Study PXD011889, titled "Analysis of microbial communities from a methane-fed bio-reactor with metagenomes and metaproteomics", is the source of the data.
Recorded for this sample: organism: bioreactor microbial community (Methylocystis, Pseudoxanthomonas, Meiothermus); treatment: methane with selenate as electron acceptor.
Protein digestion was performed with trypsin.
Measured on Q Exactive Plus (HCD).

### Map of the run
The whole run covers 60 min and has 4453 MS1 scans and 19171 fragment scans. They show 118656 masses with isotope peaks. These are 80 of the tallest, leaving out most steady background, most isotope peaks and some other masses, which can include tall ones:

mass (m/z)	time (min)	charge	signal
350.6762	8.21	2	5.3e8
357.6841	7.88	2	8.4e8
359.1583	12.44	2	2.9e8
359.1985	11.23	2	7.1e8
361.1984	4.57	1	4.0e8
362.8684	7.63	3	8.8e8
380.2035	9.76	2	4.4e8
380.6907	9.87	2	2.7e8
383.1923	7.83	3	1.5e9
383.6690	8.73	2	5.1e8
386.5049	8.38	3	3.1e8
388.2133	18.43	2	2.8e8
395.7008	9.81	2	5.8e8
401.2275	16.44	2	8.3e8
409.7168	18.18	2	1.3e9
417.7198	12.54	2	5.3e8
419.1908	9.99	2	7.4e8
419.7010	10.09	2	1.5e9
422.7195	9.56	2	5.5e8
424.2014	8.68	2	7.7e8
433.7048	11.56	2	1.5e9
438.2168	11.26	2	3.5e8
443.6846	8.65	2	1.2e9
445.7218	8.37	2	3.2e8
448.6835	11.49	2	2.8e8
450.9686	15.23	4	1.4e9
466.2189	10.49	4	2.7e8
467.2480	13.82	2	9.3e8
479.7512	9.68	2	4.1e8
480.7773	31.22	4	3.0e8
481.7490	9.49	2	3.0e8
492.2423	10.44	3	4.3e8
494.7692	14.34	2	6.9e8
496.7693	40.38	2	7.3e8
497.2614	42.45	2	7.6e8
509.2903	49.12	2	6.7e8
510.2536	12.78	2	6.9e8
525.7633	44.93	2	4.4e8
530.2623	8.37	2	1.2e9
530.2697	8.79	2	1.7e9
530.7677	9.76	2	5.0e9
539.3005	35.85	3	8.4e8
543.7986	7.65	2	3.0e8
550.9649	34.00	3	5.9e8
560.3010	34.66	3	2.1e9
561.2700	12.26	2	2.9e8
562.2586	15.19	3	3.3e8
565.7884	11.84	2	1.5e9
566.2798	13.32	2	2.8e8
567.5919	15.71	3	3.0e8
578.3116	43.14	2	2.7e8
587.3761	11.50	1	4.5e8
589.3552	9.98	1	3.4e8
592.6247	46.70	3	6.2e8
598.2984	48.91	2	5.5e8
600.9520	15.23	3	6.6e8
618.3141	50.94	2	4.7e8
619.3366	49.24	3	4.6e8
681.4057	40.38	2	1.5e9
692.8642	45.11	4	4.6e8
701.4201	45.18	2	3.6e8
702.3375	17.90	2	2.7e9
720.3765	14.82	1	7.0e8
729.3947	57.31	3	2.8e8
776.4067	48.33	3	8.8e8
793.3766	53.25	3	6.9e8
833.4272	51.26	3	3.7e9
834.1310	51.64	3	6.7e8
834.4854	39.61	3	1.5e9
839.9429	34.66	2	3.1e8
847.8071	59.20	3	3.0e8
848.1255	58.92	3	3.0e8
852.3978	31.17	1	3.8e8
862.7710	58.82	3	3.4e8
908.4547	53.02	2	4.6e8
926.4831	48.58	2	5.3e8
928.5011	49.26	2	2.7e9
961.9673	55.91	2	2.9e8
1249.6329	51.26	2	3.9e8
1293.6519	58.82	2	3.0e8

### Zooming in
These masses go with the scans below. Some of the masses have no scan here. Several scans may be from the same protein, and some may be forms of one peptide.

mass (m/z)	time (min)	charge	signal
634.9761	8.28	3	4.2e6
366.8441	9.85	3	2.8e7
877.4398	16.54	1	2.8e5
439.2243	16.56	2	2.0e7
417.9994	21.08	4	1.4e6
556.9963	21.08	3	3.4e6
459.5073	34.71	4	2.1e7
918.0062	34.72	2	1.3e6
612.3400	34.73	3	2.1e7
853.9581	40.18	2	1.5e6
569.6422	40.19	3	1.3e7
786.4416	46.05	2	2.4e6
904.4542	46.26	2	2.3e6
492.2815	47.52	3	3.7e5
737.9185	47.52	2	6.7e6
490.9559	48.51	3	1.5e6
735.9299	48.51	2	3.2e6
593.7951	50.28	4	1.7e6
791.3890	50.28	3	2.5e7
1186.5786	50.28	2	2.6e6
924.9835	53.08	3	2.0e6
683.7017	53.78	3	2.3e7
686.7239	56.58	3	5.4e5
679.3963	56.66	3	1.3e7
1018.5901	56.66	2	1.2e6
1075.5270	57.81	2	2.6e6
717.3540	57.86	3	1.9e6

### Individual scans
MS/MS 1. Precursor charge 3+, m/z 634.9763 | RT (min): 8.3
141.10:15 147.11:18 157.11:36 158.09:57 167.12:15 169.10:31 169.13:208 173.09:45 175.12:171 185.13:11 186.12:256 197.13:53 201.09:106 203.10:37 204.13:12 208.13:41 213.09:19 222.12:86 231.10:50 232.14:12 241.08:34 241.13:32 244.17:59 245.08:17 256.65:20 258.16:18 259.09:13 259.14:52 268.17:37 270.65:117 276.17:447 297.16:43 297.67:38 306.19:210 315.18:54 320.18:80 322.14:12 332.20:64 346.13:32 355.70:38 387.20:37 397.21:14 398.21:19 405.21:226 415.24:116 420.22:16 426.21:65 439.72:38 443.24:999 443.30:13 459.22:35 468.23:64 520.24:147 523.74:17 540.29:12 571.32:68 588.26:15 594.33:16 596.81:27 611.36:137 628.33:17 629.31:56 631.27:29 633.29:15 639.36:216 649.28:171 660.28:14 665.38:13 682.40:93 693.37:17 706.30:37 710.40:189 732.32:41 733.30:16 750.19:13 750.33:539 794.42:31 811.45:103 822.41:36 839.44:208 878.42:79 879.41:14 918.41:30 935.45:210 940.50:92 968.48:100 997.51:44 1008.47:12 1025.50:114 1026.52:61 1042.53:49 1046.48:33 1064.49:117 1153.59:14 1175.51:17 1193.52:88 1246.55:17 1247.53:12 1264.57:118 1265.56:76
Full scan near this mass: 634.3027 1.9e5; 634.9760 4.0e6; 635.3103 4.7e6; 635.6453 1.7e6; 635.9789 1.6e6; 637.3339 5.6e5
Fragment annotation: y1-H2O (157.11), y1-NH3 (158.09), internal AE-CO (173.09), y1 (175.12), internal LA (185.13), internal GK (186.12), internal AE (201.09), internal TE-CO (203.10), internal TE-H2O (213.09), internal TE (231.10), internal EE-H2O (241.08), internal ED (245.08), y2-H2O (258.16), internal EE (259.09), y2-NH3 (259.14), y2 (276.17), b6²⁺ (320.18), internal TED (346.13), b7²⁺ (355.70), y3-H2O (387.20), y3 (405.21), b8²⁺ (420.22), y7²⁺ (439.72), y8-H2O²⁺ (459.22), y8²⁺ (468.23), y4 (520.24), y9-H2O²⁺ (523.74), y10-H2O²⁺ (588.26), a6 (611.36), prec-NH3³⁺ (629.31), y5-H2O (631.27), b6 (639.36), y5 (649.28), a7 (682.40), b7-NH3 (693.37), b7 (710.40), y6-H2O (732.32), y6-NH3 (733.30), y6 (750.33), a8 (811.45), b8-NH3 (822.41), b8 (839.44), y7 (878.42), y8 (935.45), b9 (968.48), a10 (997.51), b10-NH3 (1008.47), b10 (1025.50), y9-H2O (1046.48), y9 (1064.49), b11 (1153.59), y10 (1193.52), y11-H2O (1246.55), y11-NH3 (1247.53), y11 (1264.57)
Top hit: RAGQP(ox)LAEEGKTEDETR
Probability: 70%

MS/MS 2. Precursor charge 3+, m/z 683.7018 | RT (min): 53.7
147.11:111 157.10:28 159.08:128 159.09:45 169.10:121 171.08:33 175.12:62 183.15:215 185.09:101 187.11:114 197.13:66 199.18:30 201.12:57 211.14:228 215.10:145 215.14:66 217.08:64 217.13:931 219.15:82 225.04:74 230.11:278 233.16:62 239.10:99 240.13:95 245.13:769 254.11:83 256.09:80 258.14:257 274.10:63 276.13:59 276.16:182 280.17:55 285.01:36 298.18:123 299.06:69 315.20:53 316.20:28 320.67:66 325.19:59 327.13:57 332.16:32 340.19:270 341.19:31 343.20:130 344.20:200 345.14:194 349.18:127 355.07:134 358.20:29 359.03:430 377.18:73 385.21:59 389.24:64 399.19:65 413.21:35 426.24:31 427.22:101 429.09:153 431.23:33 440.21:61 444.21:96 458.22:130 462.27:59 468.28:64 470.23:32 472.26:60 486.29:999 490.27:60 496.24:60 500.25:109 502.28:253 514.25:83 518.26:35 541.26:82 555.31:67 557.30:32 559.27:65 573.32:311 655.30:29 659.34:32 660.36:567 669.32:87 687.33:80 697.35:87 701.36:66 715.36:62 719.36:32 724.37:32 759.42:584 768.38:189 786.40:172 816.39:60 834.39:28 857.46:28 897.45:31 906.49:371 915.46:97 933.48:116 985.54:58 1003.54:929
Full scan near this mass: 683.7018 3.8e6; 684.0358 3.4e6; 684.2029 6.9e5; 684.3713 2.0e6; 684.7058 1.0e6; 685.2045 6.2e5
Fragment annotation: y1 (175.12), a2 (187.11), b2 (215.10), y6-H2O²⁺ (320.67), b5 (444.21), b6 (557.30), b8-H2O (697.35), b8 (715.36), b9-H2O (768.38), b9 (786.40), y17-H2O²⁺ (857.46), b10-H2O (915.46), b10 (933.48)
Top hit: VDTGALTGAFIPFVSEPLGR at M+2
Probability: 35%

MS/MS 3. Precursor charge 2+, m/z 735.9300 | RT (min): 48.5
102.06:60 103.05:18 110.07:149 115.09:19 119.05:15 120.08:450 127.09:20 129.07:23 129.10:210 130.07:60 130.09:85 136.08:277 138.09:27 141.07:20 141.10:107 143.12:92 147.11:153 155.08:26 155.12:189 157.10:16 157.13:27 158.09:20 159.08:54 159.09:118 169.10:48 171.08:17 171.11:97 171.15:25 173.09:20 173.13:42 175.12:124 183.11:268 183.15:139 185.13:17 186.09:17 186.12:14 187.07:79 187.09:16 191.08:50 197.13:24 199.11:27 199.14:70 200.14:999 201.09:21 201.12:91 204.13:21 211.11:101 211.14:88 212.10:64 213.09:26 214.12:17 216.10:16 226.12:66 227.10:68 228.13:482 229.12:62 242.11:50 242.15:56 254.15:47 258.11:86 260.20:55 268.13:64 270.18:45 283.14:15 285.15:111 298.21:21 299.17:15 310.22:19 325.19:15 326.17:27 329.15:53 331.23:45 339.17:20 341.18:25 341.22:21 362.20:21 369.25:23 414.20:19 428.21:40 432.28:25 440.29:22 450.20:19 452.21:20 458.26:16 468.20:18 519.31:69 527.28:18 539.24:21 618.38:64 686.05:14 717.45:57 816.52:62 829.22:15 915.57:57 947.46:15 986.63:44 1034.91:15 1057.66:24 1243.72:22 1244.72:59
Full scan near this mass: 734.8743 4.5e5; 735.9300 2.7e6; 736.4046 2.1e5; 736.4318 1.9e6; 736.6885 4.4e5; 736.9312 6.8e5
Fragment annotation: immonium E (102.06), y1-H2O (129.10), y1-NH3 (130.09), y1 (147.11), a2 (200.14), b2-NH3 (211.11), b2 (228.13), internal AAV (242.15), internal GEA (258.11), y2 (260.20), b3-NH3 (268.13), internal AVV (270.18), b3 (285.15), internal VVV (298.21), internal GEAA (329.15), y3 (331.23), internal AAVV (341.22), internal AVVV (369.25), b4 (414.20), y4 (432.28), b5-NH3 (468.20), y5 (519.31), b6-NH3 (539.24), y6 (618.38), y7 (717.45), y8 (816.52), y10 (986.63), y11 (1057.66), y13 (1243.72)
Top hit: NLGEAAVVVVSTAIK
Probability: 99%

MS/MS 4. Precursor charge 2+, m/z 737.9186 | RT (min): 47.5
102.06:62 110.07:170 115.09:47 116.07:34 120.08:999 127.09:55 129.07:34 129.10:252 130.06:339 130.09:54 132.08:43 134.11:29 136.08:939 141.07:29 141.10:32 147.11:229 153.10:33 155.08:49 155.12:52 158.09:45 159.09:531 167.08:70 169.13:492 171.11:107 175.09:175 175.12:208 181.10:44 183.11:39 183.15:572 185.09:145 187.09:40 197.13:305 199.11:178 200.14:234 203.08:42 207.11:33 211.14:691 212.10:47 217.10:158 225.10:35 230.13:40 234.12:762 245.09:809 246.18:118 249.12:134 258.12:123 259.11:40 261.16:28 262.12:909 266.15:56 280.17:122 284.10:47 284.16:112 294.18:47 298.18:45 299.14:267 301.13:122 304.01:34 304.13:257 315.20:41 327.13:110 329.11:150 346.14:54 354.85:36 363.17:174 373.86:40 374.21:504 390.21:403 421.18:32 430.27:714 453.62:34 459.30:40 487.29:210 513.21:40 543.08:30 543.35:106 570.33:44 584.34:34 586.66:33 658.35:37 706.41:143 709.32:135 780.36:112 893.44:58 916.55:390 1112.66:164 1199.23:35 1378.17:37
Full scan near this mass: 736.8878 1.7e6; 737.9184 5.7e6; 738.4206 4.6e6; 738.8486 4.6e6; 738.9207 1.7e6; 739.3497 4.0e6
Fragment annotation: immonium F (120.08), y1-H2O (129.10), y1-NH3 (130.09), immonium Y (136.08), y1 (147.11), internal PS-H2O (167.08), internal PV-CO (169.13), internal TP-CO (171.11), internal TP-H2O (181.10), internal PI-CO (183.15), internal PS (185.09), internal PV (197.13), internal TP (199.11), internal PI (211.14), a2 (234.12), b2-NH3 (245.09), y2 (246.18), internal FT (249.12), b2 (262.12), internal PSV-H2O (266.15), internal TPV-H2O (280.17), internal PSV (284.16), internal PVP (294.18), internal TPV (298.18), y3-H2O (315.20), b3-NH3 (346.14), b3 (363.17), internal PIY (374.21), y4 (430.27), internal PIYL (487.29), y5 (543.35), internal PVPIY (570.33), internal PIYLP (584.34), y6 (706.41), y8 (916.55), y10 (1112.66)
Top hit: NFTPVPIYLPSVK
Probability: 99%

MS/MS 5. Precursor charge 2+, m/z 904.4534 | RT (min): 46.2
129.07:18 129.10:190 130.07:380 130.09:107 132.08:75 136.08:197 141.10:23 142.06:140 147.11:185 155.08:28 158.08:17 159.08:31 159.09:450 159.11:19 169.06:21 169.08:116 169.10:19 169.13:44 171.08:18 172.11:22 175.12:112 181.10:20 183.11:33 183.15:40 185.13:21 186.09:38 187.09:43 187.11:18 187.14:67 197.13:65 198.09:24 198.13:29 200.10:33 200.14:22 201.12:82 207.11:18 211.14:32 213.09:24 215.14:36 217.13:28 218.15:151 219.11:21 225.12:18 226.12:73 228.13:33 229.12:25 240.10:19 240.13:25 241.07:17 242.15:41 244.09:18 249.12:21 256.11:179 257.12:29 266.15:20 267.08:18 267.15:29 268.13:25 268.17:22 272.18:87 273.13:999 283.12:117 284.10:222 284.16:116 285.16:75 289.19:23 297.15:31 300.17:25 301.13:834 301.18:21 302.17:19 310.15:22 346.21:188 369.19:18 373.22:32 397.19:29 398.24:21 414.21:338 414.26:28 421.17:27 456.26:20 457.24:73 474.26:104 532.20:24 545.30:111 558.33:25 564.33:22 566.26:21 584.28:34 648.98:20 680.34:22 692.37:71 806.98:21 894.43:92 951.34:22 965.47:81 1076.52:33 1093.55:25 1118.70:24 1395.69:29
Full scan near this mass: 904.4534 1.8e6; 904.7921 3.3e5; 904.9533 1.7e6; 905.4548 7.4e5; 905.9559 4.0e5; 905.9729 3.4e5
Fragment annotation: internal GA (129.07), y1-H2O (129.10), y1-NH3 (130.09), y1 (147.11), internal AS (159.08), immonium W (159.09), internal QA-CO (172.11), internal QG (186.09), internal TL-CO (187.14), internal TL-H2O (197.13), internal QA (200.10), y2-H2O (200.14), y2-NH3 (201.12), internal TL (215.14), y2 (218.15), internal FA (219.11), internal LQ (242.15), internal AQG (257.12), internal WI-CO (272.18), a2 (273.13), b2-H2O (283.12), b2-NH3 (284.10), internal IST-H2O (284.16), y3 (289.19), internal WI (300.17), b2 (301.13), internal IST (302.17), y4 (346.21), b3-NH3 (397.19), b3 (414.21), internal ASDF (421.17), y5-NH3 (457.24), y5 (474.26), y6 (545.30), b5-H2O (584.28), y7 (692.37), y9 (894.43), y10 (965.47)
Top hit: NWISTLQASDFAQGAAK
Probability: 99%

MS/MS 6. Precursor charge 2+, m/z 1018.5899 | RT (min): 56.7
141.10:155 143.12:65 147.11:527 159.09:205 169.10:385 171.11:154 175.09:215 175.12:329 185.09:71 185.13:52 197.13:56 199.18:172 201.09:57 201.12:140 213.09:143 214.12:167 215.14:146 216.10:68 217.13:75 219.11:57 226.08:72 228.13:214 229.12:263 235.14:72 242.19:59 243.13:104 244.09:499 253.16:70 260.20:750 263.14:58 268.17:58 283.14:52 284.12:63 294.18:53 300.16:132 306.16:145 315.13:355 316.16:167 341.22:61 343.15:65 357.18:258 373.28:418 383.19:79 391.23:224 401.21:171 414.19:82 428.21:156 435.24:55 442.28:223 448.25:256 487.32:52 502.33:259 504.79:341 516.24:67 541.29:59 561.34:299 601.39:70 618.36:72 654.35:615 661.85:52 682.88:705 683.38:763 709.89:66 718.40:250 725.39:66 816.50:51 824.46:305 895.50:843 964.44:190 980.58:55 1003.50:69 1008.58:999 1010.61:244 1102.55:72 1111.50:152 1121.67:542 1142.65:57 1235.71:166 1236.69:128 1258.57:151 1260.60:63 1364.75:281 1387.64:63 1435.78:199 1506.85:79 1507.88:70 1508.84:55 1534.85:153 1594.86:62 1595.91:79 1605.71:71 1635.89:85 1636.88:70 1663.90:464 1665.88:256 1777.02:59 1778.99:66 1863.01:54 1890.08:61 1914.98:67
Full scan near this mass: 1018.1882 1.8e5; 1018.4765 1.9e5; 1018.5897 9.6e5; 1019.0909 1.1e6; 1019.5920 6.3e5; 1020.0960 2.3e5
Fragment annotation: internal AV-CO (143.12), y1 (147.11), internal AV (171.11), internal PD-CO (185.09), internal AI (185.13), internal TL-H2O (197.13), internal EA (201.09), internal VE-CO (201.12), internal PD (213.09), internal TL (215.14), internal NE-CO (216.10), internal NE-H2O (226.08), internal LN (228.13), internal VE (229.12), y2-H2O (242.19), internal EI (243.13), internal NE (244.09), y2 (260.20), b3-H2O (268.17), internal PDA (284.12), internal EAV (300.16), internal NEA (315.13), internal ILN (341.22), internal LNE (357.18), y3 (373.28), internal PDAV (383.19), internal NEAV (414.19), internal LNEA (428.21), b4 (442.28), b9²⁺ (448.25), y4 (502.33), b10²⁺ (504.79), b11²⁺ (561.34), y5 (601.39), b12²⁺ (618.36), b6 (654.35), b13²⁺ (682.88), b13²⁺ iso1 (683.38), b14-NH3²⁺ (709.89), b14²⁺ (718.40), b7 (725.39), b8 (824.46), b9 (895.50), a10 (980.58), b10 (1008.58), b11 (1121.67), b12 (1235.71), b13 (1364.75), b14 (1435.78), b15 (1534.85), b16 (1663.90), b18 (1890.08)
Top hit: ATLRPDAVAILNEAVEILK
Probability: 99%

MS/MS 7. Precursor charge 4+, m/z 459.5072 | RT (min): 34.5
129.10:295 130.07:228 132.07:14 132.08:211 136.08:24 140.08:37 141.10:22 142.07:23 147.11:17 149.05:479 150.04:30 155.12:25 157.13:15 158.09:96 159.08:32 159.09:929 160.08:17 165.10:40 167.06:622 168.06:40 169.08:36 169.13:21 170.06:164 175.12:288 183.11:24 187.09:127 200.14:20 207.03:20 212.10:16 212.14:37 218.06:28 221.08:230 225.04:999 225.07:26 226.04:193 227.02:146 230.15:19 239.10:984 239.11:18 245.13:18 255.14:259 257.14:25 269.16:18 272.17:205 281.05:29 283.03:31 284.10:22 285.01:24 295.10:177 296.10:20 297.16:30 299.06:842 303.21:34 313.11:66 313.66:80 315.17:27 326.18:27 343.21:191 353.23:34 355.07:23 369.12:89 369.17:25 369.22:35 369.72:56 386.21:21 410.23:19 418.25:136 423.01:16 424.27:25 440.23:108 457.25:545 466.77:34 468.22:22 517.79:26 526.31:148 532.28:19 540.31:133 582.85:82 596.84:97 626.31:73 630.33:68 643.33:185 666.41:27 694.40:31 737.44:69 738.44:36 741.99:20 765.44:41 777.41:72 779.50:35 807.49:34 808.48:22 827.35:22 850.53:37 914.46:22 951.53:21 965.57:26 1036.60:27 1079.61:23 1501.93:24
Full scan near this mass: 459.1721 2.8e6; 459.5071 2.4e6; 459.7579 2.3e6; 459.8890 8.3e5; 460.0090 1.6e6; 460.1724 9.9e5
Fragment annotation: y1-NH3 (158.09), immonium W (159.09), y1 (175.12), b2-NH3 (183.11), b2 (200.14), y2-NH3 (255.14), y2 (272.17), b3-H2O (297.16), y5-NH3²⁺ (313.66), b3 (315.17), y3-NH3 (326.18), y3 (343.21), internal PVR (353.23), b4-NH3 (369.17), b7²⁺ (369.72), b4 (386.21), b8²⁺ (418.25), internal APVR (424.27), y4-NH3 (440.23), y4 (457.25), b9²⁺ (466.77), b10²⁺ (540.31), b11²⁺ (596.84), y5-NH3 (626.31), y5 (643.33), internal PVRPPF (694.40), b7 (738.44), b10 (1079.61)
Top hit: KADAPVRPPFLWNAPR
Probability: 99%

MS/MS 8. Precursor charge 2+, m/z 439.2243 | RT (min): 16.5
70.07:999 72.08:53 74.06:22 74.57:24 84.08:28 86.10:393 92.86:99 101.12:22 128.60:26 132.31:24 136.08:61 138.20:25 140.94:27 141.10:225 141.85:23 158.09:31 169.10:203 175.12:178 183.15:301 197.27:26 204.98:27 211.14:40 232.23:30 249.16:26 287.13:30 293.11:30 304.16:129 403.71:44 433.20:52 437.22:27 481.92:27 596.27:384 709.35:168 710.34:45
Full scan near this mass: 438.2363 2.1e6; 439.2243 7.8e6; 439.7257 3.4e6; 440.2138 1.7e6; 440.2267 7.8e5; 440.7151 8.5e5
Fragment annotation: immonium P (70.07), immonium L/I (86.10), immonium Y (136.08), a2 (141.10), y1-NH3 (158.09), b2 (169.10), y1 (175.12), internal PI-CO (183.15), internal PI (211.14), y2-NH3 (287.13), internal YE (293.11), y2 (304.16), y6²⁺ (403.71), y3 (433.20), y4 (596.27), y5 (709.35)
Top hit: APIYEER
Probability: 99%

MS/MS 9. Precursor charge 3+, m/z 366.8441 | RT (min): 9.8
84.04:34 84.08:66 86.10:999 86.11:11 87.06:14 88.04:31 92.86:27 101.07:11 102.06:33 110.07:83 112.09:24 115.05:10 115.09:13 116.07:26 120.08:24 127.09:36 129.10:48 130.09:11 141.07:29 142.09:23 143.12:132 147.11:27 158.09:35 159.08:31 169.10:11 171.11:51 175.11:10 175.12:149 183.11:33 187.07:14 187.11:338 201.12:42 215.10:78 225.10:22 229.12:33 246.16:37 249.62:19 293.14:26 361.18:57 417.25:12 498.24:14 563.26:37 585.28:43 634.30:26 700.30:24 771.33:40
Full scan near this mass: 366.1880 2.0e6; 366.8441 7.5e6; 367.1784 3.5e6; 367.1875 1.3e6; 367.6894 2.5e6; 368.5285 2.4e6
Fragment annotation: immonium E-H2O (84.04), immonium L/I (86.10), immonium D (88.04), immonium E (102.06), immonium H (110.07), immonium R-NH3 (112.09), internal VA-CO (143.12), y1-NH3 (158.09), internal AD-CO (159.08), internal VA (171.11), y1 (175.12), internal AD (187.07), internal DV-CO (187.11), a2 (201.12), internal DV (215.10), internal SH (225.10), b2 (229.12), y4²⁺ (249.62), y5²⁺ (293.14), y3 (361.18), y4 (498.24), y5 (585.28), y6 (700.30), y7 (771.33)
Top hit: IDVADSHGER
Probability: 99%

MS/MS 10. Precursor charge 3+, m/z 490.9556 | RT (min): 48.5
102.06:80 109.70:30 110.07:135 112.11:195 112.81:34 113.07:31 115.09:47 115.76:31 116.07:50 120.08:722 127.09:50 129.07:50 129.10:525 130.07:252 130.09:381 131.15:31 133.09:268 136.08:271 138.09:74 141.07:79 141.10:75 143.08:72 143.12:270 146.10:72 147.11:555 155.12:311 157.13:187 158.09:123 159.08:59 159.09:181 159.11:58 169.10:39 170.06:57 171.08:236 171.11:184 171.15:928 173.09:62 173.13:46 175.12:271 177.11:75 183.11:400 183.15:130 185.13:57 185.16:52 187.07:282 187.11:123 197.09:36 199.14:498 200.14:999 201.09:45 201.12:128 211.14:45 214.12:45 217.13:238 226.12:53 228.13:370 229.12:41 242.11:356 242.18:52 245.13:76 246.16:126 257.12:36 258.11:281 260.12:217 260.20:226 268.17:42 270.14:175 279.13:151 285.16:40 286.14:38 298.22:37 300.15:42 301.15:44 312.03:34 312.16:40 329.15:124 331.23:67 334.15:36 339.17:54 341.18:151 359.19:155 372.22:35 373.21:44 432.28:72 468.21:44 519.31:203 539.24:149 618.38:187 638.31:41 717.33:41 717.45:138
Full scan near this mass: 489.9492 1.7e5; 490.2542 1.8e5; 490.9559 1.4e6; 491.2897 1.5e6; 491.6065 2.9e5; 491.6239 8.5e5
The same neutral mass as scan 3, in a different charge state and at about the same time. Recurring here: that scan's b3, y1, y2, y3, y4, y5, y6 and y7.
Fragment annotation: immonium E (102.06), y1-H2O (129.10), y1-NH3 (130.09), y1 (147.11), a2 (200.14), b2 (228.13), internal STA-H2O (242.11), y2-H2O (242.18), internal GEA (258.11), internal STA (260.12), y2 (260.20), b3 (285.16), internal LGE (300.15), internal GEAA (329.15), y3 (331.23), internal VSTA (359.19), internal STAI (373.21), y4 (432.28), b5-NH3 (468.21), y5 (519.31), b6-NH3 (539.24), y6 (618.38), b7-NH3 (638.31), y7 (717.45)
Top hit: NLGEAAVVVVSTAIK
Probability: 99%

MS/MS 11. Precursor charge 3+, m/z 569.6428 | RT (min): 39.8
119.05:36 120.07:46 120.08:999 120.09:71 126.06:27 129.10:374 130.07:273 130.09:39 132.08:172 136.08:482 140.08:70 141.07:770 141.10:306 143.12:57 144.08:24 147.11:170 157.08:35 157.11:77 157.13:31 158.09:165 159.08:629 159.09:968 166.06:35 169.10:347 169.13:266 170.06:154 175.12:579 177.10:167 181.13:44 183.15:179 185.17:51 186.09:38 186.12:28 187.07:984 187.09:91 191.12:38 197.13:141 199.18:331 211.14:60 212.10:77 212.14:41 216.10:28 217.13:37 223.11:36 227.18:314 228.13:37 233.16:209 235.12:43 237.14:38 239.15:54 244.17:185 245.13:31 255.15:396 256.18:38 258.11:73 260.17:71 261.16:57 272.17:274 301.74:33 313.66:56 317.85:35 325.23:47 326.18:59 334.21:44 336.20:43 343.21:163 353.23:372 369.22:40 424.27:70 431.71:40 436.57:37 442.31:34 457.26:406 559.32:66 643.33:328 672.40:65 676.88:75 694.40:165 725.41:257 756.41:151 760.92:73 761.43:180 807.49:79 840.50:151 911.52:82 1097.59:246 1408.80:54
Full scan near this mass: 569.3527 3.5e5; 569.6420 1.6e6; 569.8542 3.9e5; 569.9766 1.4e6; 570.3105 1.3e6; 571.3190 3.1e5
Relative to scan 7, this peptide measures about 128.09 Da lighter. The peaks in common include that scan's y1, y2, y3, y4 and y5. Shifted by that mass: that scan's b3 to 187.07 (b2 here), b4 to 258.11 (b3 here).
Fragment annotation: immonium F (120.08), internal AP-CO (141.10), y1-H2O (157.11), y1-NH3 (158.09), a2 (159.08), immonium W (159.09), internal AP (169.10), internal PV-CO (169.13), y1 (175.12), internal NA (186.09), b2 (187.07), internal PV (197.13), internal FL-CO (233.16), y2-NH3 (255.15), internal VR (256.18), b3 (258.11), internal FL (261.16), y2 (272.17), y5-NH3²⁺ (313.66), y3-NH3 (326.18), y3 (343.21), internal PVR (353.23), internal APVR (424.27), y4 (457.26), y5 (643.33), y11²⁺ (676.88), internal PVRPPF (694.40), y12²⁺ (725.41), y6 (756.41), y13²⁺ (760.92), y9 (1097.59)
Top hit: ADAPVRPPFLWNAPR
Probability: 99%

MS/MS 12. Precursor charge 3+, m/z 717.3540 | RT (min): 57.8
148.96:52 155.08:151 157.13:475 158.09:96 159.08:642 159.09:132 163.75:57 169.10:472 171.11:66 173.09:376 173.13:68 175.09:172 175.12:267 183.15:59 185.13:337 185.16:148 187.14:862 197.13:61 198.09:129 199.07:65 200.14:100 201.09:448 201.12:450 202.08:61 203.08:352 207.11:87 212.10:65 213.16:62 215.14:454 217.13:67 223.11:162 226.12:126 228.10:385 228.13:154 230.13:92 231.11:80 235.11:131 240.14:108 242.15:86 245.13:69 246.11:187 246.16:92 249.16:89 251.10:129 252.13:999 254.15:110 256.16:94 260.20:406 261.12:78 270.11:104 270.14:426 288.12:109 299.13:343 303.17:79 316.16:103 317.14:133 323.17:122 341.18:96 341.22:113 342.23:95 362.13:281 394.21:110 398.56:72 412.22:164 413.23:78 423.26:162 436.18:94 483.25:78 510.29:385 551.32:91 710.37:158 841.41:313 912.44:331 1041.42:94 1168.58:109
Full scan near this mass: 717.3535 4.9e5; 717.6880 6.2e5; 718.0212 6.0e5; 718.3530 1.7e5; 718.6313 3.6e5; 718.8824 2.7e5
Fragment annotation: b2 (159.08), b3-H2O (228.10), internal APA (240.14), b3 (246.11), internal PAT-H2O (252.13), internal AAI (256.16), y2 (260.20), internal AES-H2O (270.11), internal PAT (270.14), internal AES (288.12), b4-H2O (299.13), internal IAM (316.16), b4 (317.14), internal APAT (341.18), internal PATAA (412.22), y3 (423.26), y4 (510.29), y6 (710.37), y7 (841.41), y8 (912.44)
Top hit: TGSAYYAPATAAIAMAESYLK
Probability: 90%

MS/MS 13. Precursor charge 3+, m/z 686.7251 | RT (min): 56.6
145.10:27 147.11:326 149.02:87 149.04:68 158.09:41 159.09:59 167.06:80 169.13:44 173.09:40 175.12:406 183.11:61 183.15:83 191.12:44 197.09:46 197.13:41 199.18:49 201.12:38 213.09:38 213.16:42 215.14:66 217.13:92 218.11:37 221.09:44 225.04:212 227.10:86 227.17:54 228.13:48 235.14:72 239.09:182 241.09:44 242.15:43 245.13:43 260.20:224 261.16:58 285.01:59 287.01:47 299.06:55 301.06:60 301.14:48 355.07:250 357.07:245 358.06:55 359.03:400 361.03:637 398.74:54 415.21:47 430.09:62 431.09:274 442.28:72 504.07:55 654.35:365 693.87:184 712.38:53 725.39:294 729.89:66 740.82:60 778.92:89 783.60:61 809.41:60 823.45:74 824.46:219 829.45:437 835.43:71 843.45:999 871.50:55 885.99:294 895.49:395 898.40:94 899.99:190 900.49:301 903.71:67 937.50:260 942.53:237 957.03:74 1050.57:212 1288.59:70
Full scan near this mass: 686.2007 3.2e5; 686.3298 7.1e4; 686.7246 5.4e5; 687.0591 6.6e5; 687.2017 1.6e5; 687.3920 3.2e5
Against scan 6, the neutral mass is about 21.99 Da heavier. The peaks in common include that scan's b4, b6, b7, b8, b9, y1 and y2. Shifted by that mass, divided by the ion's charge: scan 6's b13²⁺ to 693.87.
Fragment annotation: a2 (145.10), y1 (147.11), b2 (173.09), internal AVA (242.15), y2 (260.20), b5-H2O²⁺ (261.16), b4 (442.28), b6 (654.35), b13²⁺ (693.87), b7 (725.39), b15²⁺ (778.92), y7 (823.45), b8 (824.46), b16²⁺ (843.45), b9 (895.49), b17²⁺ (899.99), b17²⁺ iso1 (900.49), y8 (937.50), y9 (1050.57)
Top hit: ATLRPDAVAILNEAVEILK with a sodium ion in place of a proton (+21.982 Da); the site is not settled
Probability: 90%

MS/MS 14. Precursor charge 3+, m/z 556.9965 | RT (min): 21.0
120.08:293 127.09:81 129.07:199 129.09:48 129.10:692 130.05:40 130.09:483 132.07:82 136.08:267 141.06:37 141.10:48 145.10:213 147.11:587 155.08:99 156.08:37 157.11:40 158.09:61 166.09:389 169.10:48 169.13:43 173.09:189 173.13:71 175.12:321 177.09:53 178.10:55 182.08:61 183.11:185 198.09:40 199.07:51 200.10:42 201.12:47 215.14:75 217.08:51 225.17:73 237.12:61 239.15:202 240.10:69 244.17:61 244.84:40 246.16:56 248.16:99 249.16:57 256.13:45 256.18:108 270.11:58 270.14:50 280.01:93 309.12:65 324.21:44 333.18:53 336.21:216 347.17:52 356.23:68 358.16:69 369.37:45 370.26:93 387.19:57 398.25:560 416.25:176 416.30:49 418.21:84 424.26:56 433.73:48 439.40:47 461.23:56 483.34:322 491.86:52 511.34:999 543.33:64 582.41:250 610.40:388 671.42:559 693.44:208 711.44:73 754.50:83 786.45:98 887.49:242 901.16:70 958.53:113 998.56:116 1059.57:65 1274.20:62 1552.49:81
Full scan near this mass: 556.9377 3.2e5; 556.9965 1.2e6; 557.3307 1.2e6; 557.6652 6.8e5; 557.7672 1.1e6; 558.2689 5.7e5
Fragment annotation: b2-NH3²⁺ (127.09), internal GA (129.07), y1-H2O (129.10), y1-NH3 (130.09), internal PA-CO (141.10), internal TA-CO (145.10), y1 (147.11), internal TA-H2O (155.08), internal PA (169.10), internal TA (173.09), internal VT-CO (173.13), internal VT-H2O (183.11), internal TD-H2O (199.07), internal VT (201.12), internal TD (217.08), y2 (248.16), internal VR (256.18), internal PAT (270.14), y6²⁺ (336.21), b7²⁺ (356.23), a4 (370.26), internal ATDV (387.19), b4 (398.25), y4 (416.25), internal VRPA (424.26), a5 (483.34), b5 (511.34), a6 (582.41), b6 (610.40), y6 (671.42), b7-H2O (693.44), b7 (711.44), y7 (786.45), y8 (887.49), y9 (958.53), b10 (998.56), y10 (1059.57)
Top hit: RLGAIVTATDVRPATK
Probability: 99%

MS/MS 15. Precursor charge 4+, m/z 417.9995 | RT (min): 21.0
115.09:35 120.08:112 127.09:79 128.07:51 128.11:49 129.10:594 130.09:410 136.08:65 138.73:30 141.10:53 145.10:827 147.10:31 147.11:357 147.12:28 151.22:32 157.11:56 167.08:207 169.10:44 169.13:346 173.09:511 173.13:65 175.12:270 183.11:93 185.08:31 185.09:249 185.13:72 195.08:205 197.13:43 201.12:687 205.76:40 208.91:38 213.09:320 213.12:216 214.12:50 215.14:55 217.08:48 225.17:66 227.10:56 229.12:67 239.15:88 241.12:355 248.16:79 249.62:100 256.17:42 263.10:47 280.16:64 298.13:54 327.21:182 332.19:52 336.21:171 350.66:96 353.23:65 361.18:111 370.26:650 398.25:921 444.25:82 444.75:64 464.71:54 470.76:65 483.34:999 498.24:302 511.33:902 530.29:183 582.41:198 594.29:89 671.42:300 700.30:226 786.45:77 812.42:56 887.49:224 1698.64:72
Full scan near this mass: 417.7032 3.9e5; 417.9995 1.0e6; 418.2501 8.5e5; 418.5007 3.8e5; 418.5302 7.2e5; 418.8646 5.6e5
Same neutral mass as scan 14, at another charge and at about the same time. The peaks in common include scan 14's b4, b5, y1, y2, y6, y6²⁺, y7 and y8.
Fragment annotation: b2-NH3²⁺ (127.09), y1-H2O (129.10), y1-NH3 (130.09), y1 (147.11), y2 (248.16), b5²⁺ (256.17), b3 (327.21), y6²⁺ (336.21), internal VRP (353.23), a4 (370.26), b4 (398.25), y8²⁺ (444.25), y9-H2O²⁺ (470.76), a5 (483.34), b5 (511.33), y10²⁺ (530.29), y6 (671.42), y7 (786.45), y8 (887.49)
Top hit: RLGAIVTATDVRPATK
Probability: 99%

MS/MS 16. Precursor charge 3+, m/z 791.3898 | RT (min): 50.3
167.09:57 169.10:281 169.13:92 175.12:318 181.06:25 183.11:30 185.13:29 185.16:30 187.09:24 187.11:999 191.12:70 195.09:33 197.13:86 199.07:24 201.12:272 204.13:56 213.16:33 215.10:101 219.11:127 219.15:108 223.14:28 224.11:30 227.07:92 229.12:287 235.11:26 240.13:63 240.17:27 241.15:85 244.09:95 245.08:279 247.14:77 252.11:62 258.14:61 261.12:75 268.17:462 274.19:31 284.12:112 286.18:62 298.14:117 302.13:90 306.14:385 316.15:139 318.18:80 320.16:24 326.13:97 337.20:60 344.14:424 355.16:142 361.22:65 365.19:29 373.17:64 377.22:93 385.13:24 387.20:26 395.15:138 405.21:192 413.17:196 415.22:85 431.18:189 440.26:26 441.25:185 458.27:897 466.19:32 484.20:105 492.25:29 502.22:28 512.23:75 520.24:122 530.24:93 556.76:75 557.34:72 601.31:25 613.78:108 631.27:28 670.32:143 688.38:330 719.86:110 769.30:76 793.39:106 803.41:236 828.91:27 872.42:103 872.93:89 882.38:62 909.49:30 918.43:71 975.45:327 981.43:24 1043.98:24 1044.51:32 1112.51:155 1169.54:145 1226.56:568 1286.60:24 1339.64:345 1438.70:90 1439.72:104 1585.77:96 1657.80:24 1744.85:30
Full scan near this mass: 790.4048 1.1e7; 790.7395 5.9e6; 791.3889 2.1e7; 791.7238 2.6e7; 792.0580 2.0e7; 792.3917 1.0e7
Fragment annotation: internal GH-CO (167.09), b2-H2O (169.10), internal VP-CO (169.13), y1 (175.12), internal VL-CO (185.16), b2 (187.11), internal AF-CO (191.12), internal GH (195.09), internal VP (197.13), internal VE-CO (201.12), internal VL (213.16), internal DV (215.10), internal AF (219.11), internal FV-CO (219.15), internal ED-H2O (227.07), internal VE (229.12), internal VSA-H2O (240.13), internal ED (245.08), internal FV (247.14), internal GGH (252.11), internal VSA (258.14), b3-H2O (268.17), y2 (274.19), internal DVS-H2O (284.12), b3 (286.18), internal SVE-H2O (298.14), internal DVS (302.13), internal SAF (306.14), internal SVE (316.15), internal AFV (318.18), internal VED-H2O (326.13), internal VED (344.14), y3 (361.22), internal LGGH (365.19), internal DVSA (373.17), internal VSAF (405.21), b4 (415.22), internal SVED (431.18), y4-H2O (440.26), y4-NH3 (441.25), y4 (458.27), b5-H2O (512.23), b5 (530.24), y10²⁺ (556.76), y5 (557.34), y12²⁺ (613.78), y13²⁺ (670.32), y6 (688.38), y14²⁺ (719.86), y15²⁺ (793.39), y7 (803.41), y16²⁺ (828.91), y17²⁺ (872.42), y8 (918.43), y9 (975.45), y20²⁺ (1043.98), y10 (1112.51), y11 (1169.54), y12 (1226.56), y13 (1339.64), y14 (1438.70), y15 (1585.77)
Top hit: VSVEDVSAFVLGGHGDDMVPSVR
Probability: 99%

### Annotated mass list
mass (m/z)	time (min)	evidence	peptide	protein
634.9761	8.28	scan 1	RAGQP(ox)LAEEGKTEDETR (uncertain)	tig, if the peptide is right
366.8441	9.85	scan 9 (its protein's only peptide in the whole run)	IDVADSHGER	cybH (rests on one peptide)
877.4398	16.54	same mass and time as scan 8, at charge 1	APIYEER	tig
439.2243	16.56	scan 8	APIYEER	tig
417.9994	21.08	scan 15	RLGAIVTATDVRPATK	pntA
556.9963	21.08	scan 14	RLGAIVTATDVRPATK	pntA
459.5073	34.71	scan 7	KADAPVRPPFLWNAPR	Cytochrome c domain-containing protein (A0ABX6EJY8)
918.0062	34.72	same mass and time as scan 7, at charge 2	KADAPVRPPFLWNAPR	Cytochrome c domain-containing protein (A0ABX6EJY8)
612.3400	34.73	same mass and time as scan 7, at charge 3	KADAPVRPPFLWNAPR	Cytochrome c domain-containing protein (A0ABX6EJY8)
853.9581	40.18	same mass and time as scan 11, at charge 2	ADAPVRPPFLWNAPR	Cytochrome c domain-containing protein (A0ABX6EJY8)
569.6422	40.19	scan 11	ADAPVRPPFLWNAPR	Cytochrome c domain-containing protein (A0ABX6EJY8)
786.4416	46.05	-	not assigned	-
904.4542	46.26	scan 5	NWISTLQASDFAQGAAK	Alpha-2-macroglobulin (A0A9W6GWH2)
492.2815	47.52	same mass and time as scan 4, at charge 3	NFTPVPIYLPSVK	Alpha-2-macroglobulin (A0A9W6GWH2)
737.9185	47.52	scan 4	NFTPVPIYLPSVK	Alpha-2-macroglobulin (A0A9W6GWH2)
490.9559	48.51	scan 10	NLGEAAVVVVSTAIK	murC
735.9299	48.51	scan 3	NLGEAAVVVVSTAIK	murC
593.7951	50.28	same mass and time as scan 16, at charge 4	VSVEDVSAFVLGGHGDDMVPSVR	mdh
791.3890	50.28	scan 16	VSVEDVSAFVLGGHGDDMVPSVR	mdh
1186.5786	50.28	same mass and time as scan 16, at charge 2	VSVEDVSAFVLGGHGDDMVPSVR	mdh
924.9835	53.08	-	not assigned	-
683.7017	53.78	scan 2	VDTGALTGAFIPFVSEPLGR at M+2 (only a guess)	Cytochrome c domain-containing protein (A0ABX6EJY8), if the peptide is right
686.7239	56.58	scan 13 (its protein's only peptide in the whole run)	ATLRPDAVAILNEAVEILK with a sodium ion in place of a proton (+21.982 Da); the site is not settled	OmpA family protein (A0A4Q8M665) (rests on one peptide)
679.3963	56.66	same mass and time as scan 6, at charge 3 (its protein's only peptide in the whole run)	ATLRPDAVAILNEAVEILK	OmpA family protein (A0A4Q8M665) (rests on one peptide)
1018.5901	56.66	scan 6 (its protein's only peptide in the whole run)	ATLRPDAVAILNEAVEILK	OmpA family protein (A0A4Q8M665) (rests on one peptide)
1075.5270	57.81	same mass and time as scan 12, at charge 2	TGSAYYAPATAAIAMAESYLK	a variant or close relative of mdh
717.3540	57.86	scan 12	TGSAYYAPATAAIAMAESYLK	a variant or close relative of mdh

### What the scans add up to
- Scans 4 and 5: 2 peptides of Alpha-2-macroglobulin (LMG27198_31420, A0A9W6GWH2, Methylocystis echinoides). These scans cover residues 940-956 and 1243-1255 of its 1940 residues.
- Scans 7 and 11: 2 peptides of Cytochrome c domain-containing protein (F7D13_10705, A0ABX6EJY8, Methylocystis rosea). These scans cover residues 238-253 of its 585 residues. Scan 2 may belong here too.
- Scans 12 and 16: 2 peptides of Malate dehydrogenase (mdh, A0A9W6GSR8, Methylocystis echinoides) or of its close relatives.